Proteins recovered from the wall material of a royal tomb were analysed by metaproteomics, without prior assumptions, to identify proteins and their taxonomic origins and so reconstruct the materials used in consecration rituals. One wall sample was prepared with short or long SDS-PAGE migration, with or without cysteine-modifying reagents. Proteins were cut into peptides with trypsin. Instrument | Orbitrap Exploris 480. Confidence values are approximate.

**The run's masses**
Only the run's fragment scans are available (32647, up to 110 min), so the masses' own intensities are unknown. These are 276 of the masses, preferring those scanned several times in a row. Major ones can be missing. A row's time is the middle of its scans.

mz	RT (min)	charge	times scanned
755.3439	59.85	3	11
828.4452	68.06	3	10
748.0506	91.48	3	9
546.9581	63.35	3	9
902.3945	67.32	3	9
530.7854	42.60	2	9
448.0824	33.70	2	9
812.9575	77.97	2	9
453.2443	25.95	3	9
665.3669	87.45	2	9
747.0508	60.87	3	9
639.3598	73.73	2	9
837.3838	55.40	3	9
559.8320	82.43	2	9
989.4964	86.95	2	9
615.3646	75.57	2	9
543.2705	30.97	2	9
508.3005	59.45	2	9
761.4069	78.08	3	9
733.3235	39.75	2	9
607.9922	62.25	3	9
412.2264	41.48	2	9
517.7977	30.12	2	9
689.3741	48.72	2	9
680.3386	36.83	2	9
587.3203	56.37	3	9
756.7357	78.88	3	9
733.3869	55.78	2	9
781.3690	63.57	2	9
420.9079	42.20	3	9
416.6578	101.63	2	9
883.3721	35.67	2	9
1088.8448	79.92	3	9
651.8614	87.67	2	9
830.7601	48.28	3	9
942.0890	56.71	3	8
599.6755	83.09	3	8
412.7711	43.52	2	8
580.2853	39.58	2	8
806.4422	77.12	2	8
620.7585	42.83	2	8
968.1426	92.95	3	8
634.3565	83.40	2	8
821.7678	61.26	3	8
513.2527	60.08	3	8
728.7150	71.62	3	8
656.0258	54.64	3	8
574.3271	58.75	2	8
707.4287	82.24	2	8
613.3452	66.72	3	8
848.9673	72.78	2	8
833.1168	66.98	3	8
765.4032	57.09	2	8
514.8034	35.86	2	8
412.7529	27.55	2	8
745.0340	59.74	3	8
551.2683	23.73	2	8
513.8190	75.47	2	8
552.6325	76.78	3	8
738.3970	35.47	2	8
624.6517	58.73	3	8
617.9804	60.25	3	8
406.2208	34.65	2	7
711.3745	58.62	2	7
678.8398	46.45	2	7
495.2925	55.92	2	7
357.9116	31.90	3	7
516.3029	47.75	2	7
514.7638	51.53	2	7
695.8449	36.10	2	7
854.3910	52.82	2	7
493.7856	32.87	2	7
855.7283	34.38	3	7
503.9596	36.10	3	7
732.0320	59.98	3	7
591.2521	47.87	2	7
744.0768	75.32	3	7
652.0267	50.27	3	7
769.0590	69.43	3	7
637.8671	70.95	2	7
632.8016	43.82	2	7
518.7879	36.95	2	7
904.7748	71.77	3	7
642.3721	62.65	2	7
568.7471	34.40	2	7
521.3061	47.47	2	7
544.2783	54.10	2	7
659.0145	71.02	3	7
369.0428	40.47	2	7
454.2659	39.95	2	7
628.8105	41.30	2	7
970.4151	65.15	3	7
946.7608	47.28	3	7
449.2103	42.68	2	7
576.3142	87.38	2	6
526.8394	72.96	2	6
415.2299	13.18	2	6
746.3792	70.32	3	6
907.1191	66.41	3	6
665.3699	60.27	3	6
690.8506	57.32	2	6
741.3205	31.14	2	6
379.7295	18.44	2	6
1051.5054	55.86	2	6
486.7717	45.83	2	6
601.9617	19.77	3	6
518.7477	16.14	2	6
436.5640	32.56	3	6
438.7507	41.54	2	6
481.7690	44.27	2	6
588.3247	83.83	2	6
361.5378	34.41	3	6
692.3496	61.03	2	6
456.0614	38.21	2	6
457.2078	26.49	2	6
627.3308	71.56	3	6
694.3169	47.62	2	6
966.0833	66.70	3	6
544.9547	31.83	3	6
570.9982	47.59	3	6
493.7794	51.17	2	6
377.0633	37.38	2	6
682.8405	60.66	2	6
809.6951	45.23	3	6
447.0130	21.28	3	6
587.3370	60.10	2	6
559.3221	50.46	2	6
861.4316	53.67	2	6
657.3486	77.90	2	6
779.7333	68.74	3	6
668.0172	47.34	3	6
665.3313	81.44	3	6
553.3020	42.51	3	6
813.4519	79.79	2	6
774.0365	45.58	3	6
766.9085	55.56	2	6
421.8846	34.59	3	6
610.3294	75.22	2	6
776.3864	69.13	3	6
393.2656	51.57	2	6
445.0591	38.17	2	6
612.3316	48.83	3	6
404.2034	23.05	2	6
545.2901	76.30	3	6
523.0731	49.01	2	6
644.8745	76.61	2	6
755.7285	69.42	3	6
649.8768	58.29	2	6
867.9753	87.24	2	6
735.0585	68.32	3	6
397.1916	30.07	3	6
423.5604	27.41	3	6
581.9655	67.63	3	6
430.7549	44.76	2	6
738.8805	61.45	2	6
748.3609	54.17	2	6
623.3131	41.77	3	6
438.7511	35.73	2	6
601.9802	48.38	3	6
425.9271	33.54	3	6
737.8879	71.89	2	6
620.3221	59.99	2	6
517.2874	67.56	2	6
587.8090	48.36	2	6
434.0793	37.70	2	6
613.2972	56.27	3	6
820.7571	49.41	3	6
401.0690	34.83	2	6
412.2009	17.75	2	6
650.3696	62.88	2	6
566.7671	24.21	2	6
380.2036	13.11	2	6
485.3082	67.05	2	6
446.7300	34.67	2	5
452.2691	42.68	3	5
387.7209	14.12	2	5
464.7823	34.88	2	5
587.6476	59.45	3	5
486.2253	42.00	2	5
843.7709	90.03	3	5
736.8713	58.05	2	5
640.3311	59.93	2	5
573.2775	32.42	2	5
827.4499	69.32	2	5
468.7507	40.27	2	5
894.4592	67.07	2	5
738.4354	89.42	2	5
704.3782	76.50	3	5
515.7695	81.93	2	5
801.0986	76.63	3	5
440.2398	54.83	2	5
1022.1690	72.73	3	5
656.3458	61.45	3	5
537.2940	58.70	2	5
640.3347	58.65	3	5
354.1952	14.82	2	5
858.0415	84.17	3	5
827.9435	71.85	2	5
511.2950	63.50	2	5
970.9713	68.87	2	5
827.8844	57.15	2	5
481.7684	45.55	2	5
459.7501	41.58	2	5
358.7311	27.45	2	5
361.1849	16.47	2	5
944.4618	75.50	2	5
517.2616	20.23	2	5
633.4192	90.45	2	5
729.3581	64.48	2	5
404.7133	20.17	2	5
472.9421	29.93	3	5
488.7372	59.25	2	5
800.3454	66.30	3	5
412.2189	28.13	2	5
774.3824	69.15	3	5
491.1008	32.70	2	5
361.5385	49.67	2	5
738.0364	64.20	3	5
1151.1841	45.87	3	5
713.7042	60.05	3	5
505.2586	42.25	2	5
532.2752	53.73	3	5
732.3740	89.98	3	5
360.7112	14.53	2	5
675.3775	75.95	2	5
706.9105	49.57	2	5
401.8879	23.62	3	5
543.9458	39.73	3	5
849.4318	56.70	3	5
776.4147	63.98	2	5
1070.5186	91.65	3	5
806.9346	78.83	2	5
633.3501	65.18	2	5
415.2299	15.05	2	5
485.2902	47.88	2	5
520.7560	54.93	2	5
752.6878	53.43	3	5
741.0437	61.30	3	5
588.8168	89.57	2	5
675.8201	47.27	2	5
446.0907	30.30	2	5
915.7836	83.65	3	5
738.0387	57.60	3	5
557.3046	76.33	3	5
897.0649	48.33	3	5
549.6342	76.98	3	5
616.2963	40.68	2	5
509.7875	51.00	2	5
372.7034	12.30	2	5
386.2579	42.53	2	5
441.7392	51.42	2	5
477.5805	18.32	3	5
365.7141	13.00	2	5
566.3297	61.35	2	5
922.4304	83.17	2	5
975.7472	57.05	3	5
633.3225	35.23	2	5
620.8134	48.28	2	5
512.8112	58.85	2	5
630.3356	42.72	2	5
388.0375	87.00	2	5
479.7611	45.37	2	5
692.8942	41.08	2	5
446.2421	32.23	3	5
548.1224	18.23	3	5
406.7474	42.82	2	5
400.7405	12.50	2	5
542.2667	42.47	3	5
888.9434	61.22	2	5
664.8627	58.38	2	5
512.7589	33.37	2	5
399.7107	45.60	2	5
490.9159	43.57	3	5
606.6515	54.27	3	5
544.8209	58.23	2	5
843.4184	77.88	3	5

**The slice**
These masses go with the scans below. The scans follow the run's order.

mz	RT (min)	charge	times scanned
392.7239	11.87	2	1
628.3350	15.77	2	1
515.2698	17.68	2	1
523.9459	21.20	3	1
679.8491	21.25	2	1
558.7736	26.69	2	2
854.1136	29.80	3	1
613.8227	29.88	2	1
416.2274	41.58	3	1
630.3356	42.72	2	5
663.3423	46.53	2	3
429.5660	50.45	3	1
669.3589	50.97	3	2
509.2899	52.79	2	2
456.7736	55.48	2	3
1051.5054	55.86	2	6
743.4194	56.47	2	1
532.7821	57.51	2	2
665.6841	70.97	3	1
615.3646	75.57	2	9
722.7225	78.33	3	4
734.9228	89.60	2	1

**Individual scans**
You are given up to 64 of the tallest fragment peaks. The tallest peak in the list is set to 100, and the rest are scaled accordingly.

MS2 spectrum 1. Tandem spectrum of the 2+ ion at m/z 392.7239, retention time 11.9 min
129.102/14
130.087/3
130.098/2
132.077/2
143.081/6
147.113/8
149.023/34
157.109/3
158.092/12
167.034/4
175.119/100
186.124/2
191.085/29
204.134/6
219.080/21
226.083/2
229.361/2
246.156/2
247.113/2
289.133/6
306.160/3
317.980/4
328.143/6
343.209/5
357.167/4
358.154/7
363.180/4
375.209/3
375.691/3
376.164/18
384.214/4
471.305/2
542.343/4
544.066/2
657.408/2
Leading candidate: not identified

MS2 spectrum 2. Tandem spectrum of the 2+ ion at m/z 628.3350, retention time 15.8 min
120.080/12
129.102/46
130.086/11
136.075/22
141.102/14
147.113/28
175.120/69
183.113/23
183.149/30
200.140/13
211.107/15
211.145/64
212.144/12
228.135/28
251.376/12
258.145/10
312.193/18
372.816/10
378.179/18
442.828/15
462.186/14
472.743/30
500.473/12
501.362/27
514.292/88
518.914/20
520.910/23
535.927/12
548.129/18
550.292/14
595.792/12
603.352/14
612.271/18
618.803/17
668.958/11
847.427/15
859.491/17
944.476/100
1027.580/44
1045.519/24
Leading candidate: PLTPEDVSNKR
Conf.: 99%
What each peak is: y1 +R = 175.120; y5 = 603.352; y7 +ED = 847.427; y8 +P = 944.476; y8(2+) = 472.743; y9 +T = 1045.519; b2 +PL = 211.145; b3 +T = 312.193; a2 = 183.149

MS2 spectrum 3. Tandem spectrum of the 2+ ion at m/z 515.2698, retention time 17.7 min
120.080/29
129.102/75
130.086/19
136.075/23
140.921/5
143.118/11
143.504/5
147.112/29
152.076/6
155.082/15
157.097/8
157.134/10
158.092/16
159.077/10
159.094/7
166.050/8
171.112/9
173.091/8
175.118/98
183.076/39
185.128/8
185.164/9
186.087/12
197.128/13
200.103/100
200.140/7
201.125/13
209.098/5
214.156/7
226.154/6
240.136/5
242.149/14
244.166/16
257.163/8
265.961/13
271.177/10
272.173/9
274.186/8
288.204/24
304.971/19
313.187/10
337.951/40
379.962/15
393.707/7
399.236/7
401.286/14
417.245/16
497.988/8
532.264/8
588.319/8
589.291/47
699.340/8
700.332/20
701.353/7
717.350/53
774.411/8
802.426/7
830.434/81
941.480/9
Leading candidate: AQIQGDELR
Conf.: 70%
Could also be: AQIQGDEIR (prob. 30%)
The sequence fits with Ile and with Leu.
What each peak is for the first candidate: y1 +R = 175.118; y2 +L = 288.204; y3 +E = 417.245; y4 +D = 532.264; y5 +G = 589.291; y6 +Q = 717.350; y7 +I = 830.434; b2 +AQ = 200.103; b3 +I = 313.187; y1-NH3 = 158.092; y2-NH3 = 271.177; y3-H2O = 399.236; y6-H2O = 699.340; y6-NH3 = 700.332; b2-NH3 = 183.076; int QG = 186.087; int QI-CO = 214.156; int QI = 242.149

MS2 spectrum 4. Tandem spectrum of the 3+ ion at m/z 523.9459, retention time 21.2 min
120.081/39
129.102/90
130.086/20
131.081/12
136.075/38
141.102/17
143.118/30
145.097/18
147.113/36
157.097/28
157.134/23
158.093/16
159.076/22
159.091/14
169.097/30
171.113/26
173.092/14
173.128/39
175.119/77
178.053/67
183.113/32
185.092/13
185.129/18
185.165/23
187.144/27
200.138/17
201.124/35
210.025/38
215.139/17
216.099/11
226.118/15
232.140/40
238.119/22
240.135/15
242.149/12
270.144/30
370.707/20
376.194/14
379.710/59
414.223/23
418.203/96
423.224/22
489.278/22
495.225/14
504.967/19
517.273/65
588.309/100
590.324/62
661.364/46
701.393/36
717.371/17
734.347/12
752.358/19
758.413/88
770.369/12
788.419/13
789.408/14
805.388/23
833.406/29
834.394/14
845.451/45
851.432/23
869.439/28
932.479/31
Leading candidate: EKPQEGTVIAVGEGR
Conf.: 99%
What each peak is: y1 +R = 175.119; y2 +G = 232.140; y4 +GE = 418.203; y5 +V = 517.273; y6 +A = 588.309; y7 +I = 701.393; b7 = 770.369; b8 +V = 869.439; y1-NH3 = 158.093; b2-H2O = 240.135; b3-H2O(2+) = 169.097; b7-H2O = 752.358; b8-H2O = 851.432

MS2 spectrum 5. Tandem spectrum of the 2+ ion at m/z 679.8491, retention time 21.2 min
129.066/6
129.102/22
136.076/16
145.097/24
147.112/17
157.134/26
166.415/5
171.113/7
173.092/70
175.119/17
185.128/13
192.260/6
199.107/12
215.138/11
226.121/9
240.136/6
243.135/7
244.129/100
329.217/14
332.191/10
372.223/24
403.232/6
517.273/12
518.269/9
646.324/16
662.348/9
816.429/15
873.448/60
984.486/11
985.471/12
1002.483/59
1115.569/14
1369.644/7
Leading candidate: TAAIEGGIENANAK
Conf.: 99%
What each peak is: y1 +K = 147.112; y3 +NA = 332.191; y4 +A = 403.232; y5 +N = 517.273; y6 +E = 646.324; y8 +GI = 816.429; y9 +G = 873.448; y10 +E = 1002.483; y11 +I = 1115.569; b2 +TA = 173.092; b3 +A = 244.129; y1-H2O = 129.102; y10-H2O = 984.486; y10-NH3 = 985.471; b3-H2O = 226.121; a2 = 145.097; int AI-CO = 157.134; int GI = 171.113; int AI = 185.128; int IE-CO = 215.138; int IE = 243.135

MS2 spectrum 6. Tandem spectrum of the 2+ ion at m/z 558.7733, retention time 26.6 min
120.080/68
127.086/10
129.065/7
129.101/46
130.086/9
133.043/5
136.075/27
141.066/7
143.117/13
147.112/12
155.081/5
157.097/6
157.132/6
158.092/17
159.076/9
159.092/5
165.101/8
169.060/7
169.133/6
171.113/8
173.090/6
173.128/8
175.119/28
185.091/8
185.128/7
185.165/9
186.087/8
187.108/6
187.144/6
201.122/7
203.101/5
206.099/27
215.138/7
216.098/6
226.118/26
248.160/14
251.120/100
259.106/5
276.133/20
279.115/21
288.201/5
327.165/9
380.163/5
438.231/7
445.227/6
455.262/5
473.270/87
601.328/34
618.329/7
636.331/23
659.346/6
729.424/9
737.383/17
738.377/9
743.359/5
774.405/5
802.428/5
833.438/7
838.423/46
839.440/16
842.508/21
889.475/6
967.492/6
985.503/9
Leading candidate: MFTTYPQTK
Conf.: 99%
What each peak is: y1 +K = 147.112; y2 +T = 248.160; y4 +PQ = 473.270; y5 +Y = 636.331; y6 +T = 737.383; y7 +T = 838.423; y8 +F = 985.503; b2 +MF = 279.115; b3 +T = 380.163; y1-H2O = 129.101; y1-NH3 = 130.086; y4-H2O = 455.262; y5-H2O = 618.329; y8-H2O = 967.492; a2 = 251.120; int TT-H2O = 185.091; int TT = 203.101; int PQ = 226.118; int PQT = 327.165; immonium F = 120.080; immonium Y = 136.075

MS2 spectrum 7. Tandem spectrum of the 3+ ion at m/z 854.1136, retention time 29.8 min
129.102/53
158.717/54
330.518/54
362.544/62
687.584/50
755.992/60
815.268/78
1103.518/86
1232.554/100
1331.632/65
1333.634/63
Leading candidate: KVVITKDETTIVEGSGDQGQIEGR via the M+1 peak
Conf.: 60%
What each peak is: y11 = 1103.518; y12 +E = 1232.554; y13 +V = 1331.632

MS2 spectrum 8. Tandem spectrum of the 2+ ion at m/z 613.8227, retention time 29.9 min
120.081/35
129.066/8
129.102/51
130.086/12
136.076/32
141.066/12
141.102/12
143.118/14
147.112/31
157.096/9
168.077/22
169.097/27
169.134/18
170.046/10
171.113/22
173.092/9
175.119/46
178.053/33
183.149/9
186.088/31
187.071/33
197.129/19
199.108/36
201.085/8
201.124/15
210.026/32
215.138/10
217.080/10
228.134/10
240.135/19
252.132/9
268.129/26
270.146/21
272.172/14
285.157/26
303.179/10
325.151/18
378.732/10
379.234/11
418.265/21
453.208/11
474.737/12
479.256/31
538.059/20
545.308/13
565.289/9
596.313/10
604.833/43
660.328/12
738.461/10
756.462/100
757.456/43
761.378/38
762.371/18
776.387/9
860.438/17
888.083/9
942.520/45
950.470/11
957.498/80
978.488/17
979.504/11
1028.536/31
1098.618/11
Leading candidate: TPAPVTDIEGAR
Conf.: 99%
What each peak is: y1 +R = 175.119; y3 +GA = 303.179; y5 +IE = 545.308; y6 +D = 660.328; y7 +T = 761.378; y8 +V = 860.438; y9 +P = 957.498; y9(2+) = 479.256; y10 +A = 1028.536; b2 +TP = 199.108; b3 +A = 270.146; b3-H2O = 252.132; a2 = 171.113

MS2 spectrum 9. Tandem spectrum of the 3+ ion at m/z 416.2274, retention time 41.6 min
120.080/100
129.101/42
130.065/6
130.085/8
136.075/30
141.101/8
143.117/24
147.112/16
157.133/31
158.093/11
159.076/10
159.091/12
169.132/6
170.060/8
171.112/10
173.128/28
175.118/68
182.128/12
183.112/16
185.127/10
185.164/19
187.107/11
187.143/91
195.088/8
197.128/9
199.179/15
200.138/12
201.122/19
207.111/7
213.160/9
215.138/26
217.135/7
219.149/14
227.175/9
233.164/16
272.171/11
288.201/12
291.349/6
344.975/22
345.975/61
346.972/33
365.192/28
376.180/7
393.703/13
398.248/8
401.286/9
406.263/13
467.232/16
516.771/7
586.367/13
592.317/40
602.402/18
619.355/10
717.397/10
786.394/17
Leading candidate: TLVFGHGFNVR
Conf.: 99%
What each peak is: y1 +R = 175.118; y5 = 592.317; y6(2+) +H = 365.192; y7 +G = 786.394; y7(2+) = 393.703; y8(2+) +F = 467.232; y9(2+) +V = 516.771; b2 +TL = 215.138; y1-NH3 = 158.093; b2-H2O = 197.128; a2 = 187.143; immonium F = 120.080

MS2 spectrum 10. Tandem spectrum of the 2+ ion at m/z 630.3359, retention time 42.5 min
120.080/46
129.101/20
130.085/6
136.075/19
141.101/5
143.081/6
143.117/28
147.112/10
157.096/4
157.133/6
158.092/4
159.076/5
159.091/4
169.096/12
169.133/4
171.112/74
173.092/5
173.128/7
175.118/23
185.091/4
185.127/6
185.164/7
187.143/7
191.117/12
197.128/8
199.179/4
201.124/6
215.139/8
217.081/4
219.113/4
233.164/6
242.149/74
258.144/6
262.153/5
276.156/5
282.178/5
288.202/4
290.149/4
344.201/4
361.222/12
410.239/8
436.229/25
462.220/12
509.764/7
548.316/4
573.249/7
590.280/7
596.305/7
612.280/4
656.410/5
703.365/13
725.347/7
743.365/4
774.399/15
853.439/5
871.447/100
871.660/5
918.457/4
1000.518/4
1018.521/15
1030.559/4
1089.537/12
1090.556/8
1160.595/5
Leading candidate: VAAFPALQGEEK
Conf.: 99%
What each peak is: y1 +K = 147.112; y2 +E = 276.156; y4 +GE = 462.220; y5 +Q = 590.280; y6 +L = 703.365; y7 +A = 774.399; y8 +P = 871.447; y8(2+) = 436.229; y9 +F = 1018.521; y9(2+) = 509.764; y11 +AA = 1160.595; b2 +VA = 171.112; b3 +A = 242.149; y1-H2O = 129.101; y1-NH3 = 130.085; y2-H2O = 258.144; y5-NH3 = 573.249; y8-H2O = 853.439; y9-H2O = 1000.518; a2 = 143.117; int PA-CO = 141.101; int AA = 143.081; int AL-CO = 157.133; int PA = 169.096; int AL = 185.127; int AF-CO = 191.117; int AF = 219.113; int PAL = 282.178; int AAF = 290.149; int PALQ = 410.239; int PALQGE = 596.305; immonium F = 120.080

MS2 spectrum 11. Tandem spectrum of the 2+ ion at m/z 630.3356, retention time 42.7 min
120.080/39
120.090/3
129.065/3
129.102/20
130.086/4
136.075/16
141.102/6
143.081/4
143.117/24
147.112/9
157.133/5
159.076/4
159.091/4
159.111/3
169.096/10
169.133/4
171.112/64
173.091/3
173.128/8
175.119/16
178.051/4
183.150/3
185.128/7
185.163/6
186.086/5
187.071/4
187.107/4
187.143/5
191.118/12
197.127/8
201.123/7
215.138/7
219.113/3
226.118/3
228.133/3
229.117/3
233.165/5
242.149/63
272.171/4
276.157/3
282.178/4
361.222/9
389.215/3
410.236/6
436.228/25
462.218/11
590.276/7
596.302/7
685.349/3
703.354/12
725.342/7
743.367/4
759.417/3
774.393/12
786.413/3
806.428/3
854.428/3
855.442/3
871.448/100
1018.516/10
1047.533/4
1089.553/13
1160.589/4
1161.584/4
Same precursor as scan 10 and at about the same time. Recurring here: scan 10's y4, y5, y6, y7, y8, y8(2+), y9 and y11.
Leading candidate: VAAFPALQGEEK
Conf.: 99%
What each peak is: y1 +K = 147.112; y2 +E = 276.157; y4 +GE = 462.218; y5 +Q = 590.276; y6 +L = 703.354; y7 +A = 774.393; y8 +P = 871.448; y8(2+) = 436.228; y9 +F = 1018.516; y10 +A = 1089.553; y11 +A = 1160.589; b2 +VA = 171.112; b3 +A = 242.149; b4 +F = 389.215; y1-H2O = 129.102; y1-NH3 = 130.086; y6-H2O = 685.349; y8-NH3 = 854.428; a2 = 143.117; a4 = 361.222; int PA-CO = 141.102; int AA = 143.081; int AL-CO = 157.133; int GE-CO = 159.076; int PA = 169.096; int AL = 185.128; int QG = 186.086; int GE = 187.071; int AF-CO = 191.118; int AF = 219.113; int PAL = 282.178; int PALQ = 410.236; int PALQGE = 596.302; immonium F = 120.080; y11 13C = 1161.584

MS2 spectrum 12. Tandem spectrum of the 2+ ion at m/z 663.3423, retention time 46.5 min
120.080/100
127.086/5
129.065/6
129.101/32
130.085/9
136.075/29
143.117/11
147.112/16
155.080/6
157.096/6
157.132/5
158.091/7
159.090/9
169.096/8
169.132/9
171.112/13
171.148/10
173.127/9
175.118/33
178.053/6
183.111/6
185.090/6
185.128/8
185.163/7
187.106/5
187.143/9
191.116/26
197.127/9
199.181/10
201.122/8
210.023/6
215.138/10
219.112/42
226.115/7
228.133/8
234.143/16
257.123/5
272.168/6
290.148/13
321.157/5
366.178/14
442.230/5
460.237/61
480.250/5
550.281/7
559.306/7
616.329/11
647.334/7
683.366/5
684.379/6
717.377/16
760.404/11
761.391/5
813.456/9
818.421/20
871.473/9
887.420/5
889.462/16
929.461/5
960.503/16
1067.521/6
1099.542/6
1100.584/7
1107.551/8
Leading candidate: FAFAATTGVPESK
Conf.: 99%
What each peak is: y1 +K = 147.112; y2 +S = 234.143; y4 +PE = 460.237; y5 +V = 559.306; y6 +G = 616.329; y7 +T = 717.377; y8 +T = 818.421; y9 +A = 889.462; y10 +A = 960.503; y11 +F = 1107.551; b2 +FA = 219.112; b3 +F = 366.178; y1-H2O = 129.101; y1-NH3 = 130.085; y4-H2O = 442.230; a2 = 191.116; int GV = 157.096; int VP-CO = 169.132; int VP = 197.127; int AFA = 290.148; immonium F = 120.080

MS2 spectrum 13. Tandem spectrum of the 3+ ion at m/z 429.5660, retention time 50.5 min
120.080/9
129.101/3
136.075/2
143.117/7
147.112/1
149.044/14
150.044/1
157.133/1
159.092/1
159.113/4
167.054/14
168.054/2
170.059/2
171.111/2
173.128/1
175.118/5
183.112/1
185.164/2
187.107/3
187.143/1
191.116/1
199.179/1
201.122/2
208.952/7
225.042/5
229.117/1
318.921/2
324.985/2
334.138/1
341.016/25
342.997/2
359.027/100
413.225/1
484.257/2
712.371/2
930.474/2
Leading candidate: GLSVAFDLATHR
Conf.: 90%
What each peak is: y1 +R = 175.118; y3 +TH = 413.225; y4 +A = 484.257; y6 +DL = 712.371; y8 +AF = 930.474; b2 +GL = 171.111; a2 = 143.117; immonium F = 120.080

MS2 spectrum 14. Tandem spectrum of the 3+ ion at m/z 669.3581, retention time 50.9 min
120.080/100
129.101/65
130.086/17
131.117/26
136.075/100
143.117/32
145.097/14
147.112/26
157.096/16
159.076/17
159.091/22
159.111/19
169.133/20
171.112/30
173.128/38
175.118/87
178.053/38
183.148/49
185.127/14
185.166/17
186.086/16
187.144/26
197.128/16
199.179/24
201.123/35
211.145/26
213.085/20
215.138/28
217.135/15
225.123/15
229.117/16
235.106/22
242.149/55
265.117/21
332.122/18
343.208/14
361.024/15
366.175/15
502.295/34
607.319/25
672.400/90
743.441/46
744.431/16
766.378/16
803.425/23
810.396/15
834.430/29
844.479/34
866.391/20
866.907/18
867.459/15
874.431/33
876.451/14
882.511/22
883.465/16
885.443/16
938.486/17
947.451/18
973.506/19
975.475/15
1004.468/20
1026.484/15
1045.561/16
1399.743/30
Leading candidate: LQVEHPVTEETAGIDLVR
Conf.: 99%
What each peak is: y1 +R = 175.118; y4 +DLV = 502.295; y6 +GI = 672.400; y7 +A = 743.441; y8 +T = 844.479; y13 = 1399.743; b2 +LQ = 242.149; b5 +VEH = 607.319; b15(2+) = 810.396; y16-NH3(2+) = 874.431; b2-NH3 = 225.123; int VEH = 366.175

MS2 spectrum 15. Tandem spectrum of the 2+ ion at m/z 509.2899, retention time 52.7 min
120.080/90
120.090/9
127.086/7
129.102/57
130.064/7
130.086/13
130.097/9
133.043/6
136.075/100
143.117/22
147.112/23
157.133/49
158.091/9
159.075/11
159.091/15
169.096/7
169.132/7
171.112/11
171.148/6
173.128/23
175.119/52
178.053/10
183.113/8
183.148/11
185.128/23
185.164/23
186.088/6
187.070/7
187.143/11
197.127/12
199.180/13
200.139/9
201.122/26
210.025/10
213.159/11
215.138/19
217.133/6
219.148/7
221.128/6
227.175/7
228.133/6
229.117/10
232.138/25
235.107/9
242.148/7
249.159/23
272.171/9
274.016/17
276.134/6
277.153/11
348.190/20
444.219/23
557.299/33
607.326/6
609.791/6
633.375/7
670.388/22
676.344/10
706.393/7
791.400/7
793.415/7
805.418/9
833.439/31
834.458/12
Leading candidate: ALYILPDGR
Conf.: 99%
What each peak is: y1 +R = 175.119; y2 +G = 232.138; y4 +PD = 444.219; y5 +L = 557.299; y6 +I = 670.388; y7 +Y = 833.439; b2 +AL = 185.128; b3 +Y = 348.190; y1-NH3 = 158.091; a2 = 157.133; immonium Y = 136.075

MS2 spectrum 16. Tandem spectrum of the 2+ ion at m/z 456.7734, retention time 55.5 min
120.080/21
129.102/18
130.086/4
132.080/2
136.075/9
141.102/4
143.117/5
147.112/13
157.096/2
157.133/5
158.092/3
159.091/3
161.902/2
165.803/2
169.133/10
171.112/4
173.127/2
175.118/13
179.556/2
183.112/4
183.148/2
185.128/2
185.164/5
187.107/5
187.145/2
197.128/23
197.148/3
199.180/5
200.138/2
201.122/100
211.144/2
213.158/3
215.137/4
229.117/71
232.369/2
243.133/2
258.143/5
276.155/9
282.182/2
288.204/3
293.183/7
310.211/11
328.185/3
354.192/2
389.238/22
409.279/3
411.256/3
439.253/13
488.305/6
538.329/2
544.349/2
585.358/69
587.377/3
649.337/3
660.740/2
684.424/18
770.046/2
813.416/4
Leading candidate: DLVPVLEK
Conf.: 99%
What each peak is: y1 +K = 147.112; y2 +E = 276.155; y3 +L = 389.238; y4 +V = 488.305; y5 +P = 585.358; y5(2+) = 293.183; y6 +V = 684.424; b2 +DL = 229.117; b3 +V = 328.185; y1-H2O = 129.102; y1-NH3 = 130.086; y2-H2O = 258.143; a2 = 201.122; int VP-CO = 169.133; int LV-CO = 185.164; int VP = 197.128; int LV = 213.158; int LE-CO = 215.137; int LE = 243.133; int LVP = 310.211; int LVPV = 409.279; int PVLE = 439.253

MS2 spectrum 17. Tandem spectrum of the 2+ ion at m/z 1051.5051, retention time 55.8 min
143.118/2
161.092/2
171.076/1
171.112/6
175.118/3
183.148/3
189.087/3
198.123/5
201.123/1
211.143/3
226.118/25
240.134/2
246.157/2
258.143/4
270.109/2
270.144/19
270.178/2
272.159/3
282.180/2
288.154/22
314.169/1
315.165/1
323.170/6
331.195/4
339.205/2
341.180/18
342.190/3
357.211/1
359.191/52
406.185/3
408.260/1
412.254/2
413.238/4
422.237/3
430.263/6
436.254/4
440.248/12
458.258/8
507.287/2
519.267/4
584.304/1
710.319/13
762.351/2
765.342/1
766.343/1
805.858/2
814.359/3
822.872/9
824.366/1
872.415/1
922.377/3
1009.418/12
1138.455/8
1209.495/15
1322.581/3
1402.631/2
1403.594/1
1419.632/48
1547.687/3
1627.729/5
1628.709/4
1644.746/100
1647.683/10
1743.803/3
Leading candidate: TSVAVPQPIAESC(+57.02)NELC(+57.02)AR
Conf.: 99%
What each peak is: y1 +R = 175.118; y2 +A = 246.157; y3 +C(+57.02) = 406.185; y4 +L = 519.267; y6 +NE = 762.351; y7 +C(+57.02) = 922.377; y8 +S = 1009.418; y9 +E = 1138.455; y10 +A = 1209.495; y11 +I = 1322.581; y12 +P = 1419.632; y12(2+) = 710.319; y13 +Q = 1547.687; y14 +P = 1644.746; y14(2+) = 822.872; y15 +V = 1743.803; y15(2+) = 872.415; b2 +TS = 189.087; b3 +V = 288.154; b4 +A = 359.191; b5 +V = 458.258; y13-H2O(2+) = 765.342; y14-NH3 = 1627.729; y14-NH3(2+) = 814.359; b2-H2O = 171.076; b3-H2O = 270.144; b4-H2O = 341.180; b5-H2O = 440.248; a2 = 161.092; a4 = 331.195; a5 = 430.263; int VA-CO = 143.118; int VA = 171.112; int PI-CO = 183.148; int PQ-CO = 198.123; int PI = 211.143; int PQ = 226.118; int SVA-H2O = 240.134; int SVA = 258.143; int VAV = 270.178; int PIA = 282.180; int IAE = 314.169; int PQP = 323.170; int SVAV = 357.211; int VPQP = 422.237; int PQPI = 436.254; int PQPIA = 507.287

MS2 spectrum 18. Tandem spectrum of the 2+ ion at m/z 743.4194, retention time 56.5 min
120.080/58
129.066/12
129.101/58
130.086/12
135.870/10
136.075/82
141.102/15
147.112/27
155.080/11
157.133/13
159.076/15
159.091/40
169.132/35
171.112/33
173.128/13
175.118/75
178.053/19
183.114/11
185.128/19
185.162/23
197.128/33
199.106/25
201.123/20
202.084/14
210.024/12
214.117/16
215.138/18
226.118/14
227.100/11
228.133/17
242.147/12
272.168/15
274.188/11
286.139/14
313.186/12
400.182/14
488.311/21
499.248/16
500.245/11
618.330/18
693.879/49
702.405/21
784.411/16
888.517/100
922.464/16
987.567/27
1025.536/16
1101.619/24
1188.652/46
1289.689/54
Leading candidate: VPTSNVSVVDLTVR
Conf.: 99%
What each peak is: y1 +R = 175.118; y2 +V = 274.188; y4 +LT = 488.311; y6 +VD = 702.405; y8 +SV = 888.517; y9 +V = 987.567; y10 +N = 1101.619; y11 +S = 1188.652; y12 +T = 1289.689; y13(2+) +P = 693.879; b2 +VP = 197.128; b5 +TSN = 499.248; b8 +VSV = 784.411; a2 = 169.132; int PT-CO = 171.112; int TV-CO = 173.128; int PT = 199.106; int TV = 201.123; int NV = 214.117; int LT = 215.138; int PTS = 286.139; int PTSN = 400.182

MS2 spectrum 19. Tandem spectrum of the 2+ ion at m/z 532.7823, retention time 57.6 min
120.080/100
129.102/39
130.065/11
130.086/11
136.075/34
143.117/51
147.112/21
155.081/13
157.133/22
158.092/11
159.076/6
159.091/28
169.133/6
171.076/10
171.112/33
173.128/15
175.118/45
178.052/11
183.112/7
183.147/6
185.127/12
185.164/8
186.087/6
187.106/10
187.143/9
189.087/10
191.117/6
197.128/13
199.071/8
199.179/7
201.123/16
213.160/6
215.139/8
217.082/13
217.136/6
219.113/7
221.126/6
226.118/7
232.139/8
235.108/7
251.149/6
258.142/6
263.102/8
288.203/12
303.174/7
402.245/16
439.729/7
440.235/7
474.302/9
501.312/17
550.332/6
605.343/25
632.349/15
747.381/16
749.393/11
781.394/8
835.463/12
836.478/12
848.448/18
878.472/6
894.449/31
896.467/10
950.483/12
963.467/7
Leading candidate: AVFDMVVAGR
Conf.: 99%
What each peak is: y1 +R = 175.118; y2 +G = 232.139; y3 +A = 303.174; y4 +V = 402.245; y5 +V = 501.312; y6 +M = 632.349; y7 +D = 747.381; y8 +F = 894.449; b2 +AV = 171.112; y1-NH3 = 158.092; a2 = 143.117; immonium F = 120.080

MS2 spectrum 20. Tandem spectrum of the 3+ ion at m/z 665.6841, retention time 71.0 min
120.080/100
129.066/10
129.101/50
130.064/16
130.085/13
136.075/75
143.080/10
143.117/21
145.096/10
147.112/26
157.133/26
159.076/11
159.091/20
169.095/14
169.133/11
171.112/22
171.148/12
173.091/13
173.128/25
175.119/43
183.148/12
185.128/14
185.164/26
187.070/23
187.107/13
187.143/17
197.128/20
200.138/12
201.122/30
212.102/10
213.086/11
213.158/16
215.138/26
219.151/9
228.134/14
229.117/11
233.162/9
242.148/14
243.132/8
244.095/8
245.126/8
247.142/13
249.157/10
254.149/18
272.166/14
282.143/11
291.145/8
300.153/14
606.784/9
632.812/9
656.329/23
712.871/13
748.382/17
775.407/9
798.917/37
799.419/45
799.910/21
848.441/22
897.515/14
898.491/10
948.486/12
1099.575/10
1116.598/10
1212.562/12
Leading candidate: EGLVTALVGQRPFEMGYK
Conf.: 90%
What each peak is: y1 +K = 147.112; y10 = 1212.562; y10(2+) = 606.784; y11(2+) +V = 656.329; y12(2+) +L = 712.871; y13(2+) +A = 748.382; y14(2+) +T = 798.917; y15(2+) +V = 848.441; b2 +EG = 187.070; b3 +L = 300.153; y1-H2O = 129.101; y1-NH3 = 130.085; b3-H2O = 282.143; a2 = 159.076; immonium F = 120.080; immonium Y = 136.075; y14(2+) 13C = 799.419

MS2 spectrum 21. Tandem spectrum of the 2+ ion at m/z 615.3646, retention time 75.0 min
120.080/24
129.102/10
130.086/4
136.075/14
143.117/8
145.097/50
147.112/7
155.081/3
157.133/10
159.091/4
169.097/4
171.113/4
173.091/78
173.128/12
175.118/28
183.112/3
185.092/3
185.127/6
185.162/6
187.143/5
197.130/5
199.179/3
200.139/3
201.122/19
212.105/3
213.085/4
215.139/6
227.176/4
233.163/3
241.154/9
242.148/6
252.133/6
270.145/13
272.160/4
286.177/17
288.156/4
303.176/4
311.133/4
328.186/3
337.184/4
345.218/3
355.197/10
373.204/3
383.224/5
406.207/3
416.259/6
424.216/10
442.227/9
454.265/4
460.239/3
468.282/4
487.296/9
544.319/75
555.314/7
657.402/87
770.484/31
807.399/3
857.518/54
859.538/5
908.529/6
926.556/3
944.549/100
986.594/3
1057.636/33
Leading candidate: GVKMRIAGLAGR via the M+1 peak
Conf.: 90%
What each peak is: y1 +R = 175.118; y3 +AG = 303.176; y4 +L = 416.259; y6 +AG = 544.319; y7 +I = 657.402; y9 +MR = 944.549; b9 = 926.556; a2 = 129.102; int IAG = 242.148

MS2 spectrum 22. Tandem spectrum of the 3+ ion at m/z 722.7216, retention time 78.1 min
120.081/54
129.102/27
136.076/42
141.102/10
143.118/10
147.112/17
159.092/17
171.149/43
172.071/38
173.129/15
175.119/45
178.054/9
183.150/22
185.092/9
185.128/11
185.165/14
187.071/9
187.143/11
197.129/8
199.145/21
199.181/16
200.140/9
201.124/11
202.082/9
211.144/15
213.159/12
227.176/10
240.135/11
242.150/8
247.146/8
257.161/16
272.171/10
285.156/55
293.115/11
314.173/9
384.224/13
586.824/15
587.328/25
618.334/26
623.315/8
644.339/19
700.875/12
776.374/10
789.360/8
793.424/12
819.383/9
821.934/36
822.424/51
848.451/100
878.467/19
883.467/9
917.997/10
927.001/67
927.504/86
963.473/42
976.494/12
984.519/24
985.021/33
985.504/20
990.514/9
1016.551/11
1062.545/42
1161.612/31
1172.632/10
Leading candidate: VVDPLGNAIDGLGDIETVGRR
Conf.: 90%
What each peak is: y1 +R = 175.119; y11 = 1172.632; y11(2+) = 586.824; y12(2+) +D = 644.339; y13(2+) +I = 700.875; y15(2+) +NA = 793.424; y16(2+) +G = 821.934; y17(2+) +L = 878.467; y18(2+) +P = 927.001; y18(3+) = 618.334; y19(2+) +D = 984.519; b2 +VV = 199.145; b3 +D = 314.173; y8-H2O = 927.504; y9-NH3 = 985.504; y18-H2O(2+) = 917.997; b10-H2O = 976.494; a2 = 171.149; int LGN = 285.156; y19(2+) 13C = 985.021

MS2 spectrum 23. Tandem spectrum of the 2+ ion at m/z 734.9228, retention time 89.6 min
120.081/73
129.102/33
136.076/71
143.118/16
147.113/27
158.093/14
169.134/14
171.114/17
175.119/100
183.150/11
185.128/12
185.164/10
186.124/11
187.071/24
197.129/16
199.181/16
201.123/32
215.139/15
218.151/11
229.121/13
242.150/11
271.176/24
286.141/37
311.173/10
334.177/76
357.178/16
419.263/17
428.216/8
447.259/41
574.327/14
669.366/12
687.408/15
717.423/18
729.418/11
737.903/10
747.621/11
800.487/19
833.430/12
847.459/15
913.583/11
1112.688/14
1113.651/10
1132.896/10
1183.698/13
Leading candidate: DAVAAQLILDQIAK
Conf.: 99%
What each peak is: y1 +K = 147.113; y2 +A = 218.151; y5 +DQI = 574.327; y6 +L = 687.408; y7 +I = 800.487; y8 +L = 913.583; y10 +AQ = 1112.688; y11 +A = 1183.698; b2 +DA = 187.071; b3 +V = 286.141; b4 +A = 357.178; b5 +A = 428.216; b7 +QL = 669.366; y1-H2O = 129.102; y2-NH3 = 201.123; int AVA = 242.150

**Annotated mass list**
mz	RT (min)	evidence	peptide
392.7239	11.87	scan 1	unknown
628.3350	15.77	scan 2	PLTPEDVSNKR
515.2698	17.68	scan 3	AQIQGDELR (I or L uncertain)
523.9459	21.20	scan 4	EKPQEGTVIAVGEGR
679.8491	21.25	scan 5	TAAIEGGIENANAK
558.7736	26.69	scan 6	MFTTYPQTK
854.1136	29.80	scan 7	KVVITKDETTIVEGSGDQGQIEGR via the M+1 peak (uncertain)
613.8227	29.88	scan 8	TPAPVTDIEGAR
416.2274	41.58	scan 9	TLVFGHGFNVR
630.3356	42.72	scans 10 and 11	VAAFPALQGEEK
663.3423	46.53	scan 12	FAFAATTGVPESK
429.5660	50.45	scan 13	GLSVAFDLATHR
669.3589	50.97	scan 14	LQVEHPVTEETAGIDLVR
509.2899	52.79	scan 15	ALYILPDGR
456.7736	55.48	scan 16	DLVPVLEK
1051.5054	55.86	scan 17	TSVAVPQPIAESC(+57.02)NELC(+57.02)AR
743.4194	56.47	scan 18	VPTSNVSVVDLTVR
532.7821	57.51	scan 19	AVFDMVVAGR
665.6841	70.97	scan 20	EGLVTALVGQRPFEMGYK
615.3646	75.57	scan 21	GVKMRIAGLAGR via the M+1 peak
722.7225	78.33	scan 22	VVDPLGNAIDGLGDIETVGRR
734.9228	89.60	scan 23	DAVAAQLILDQIAK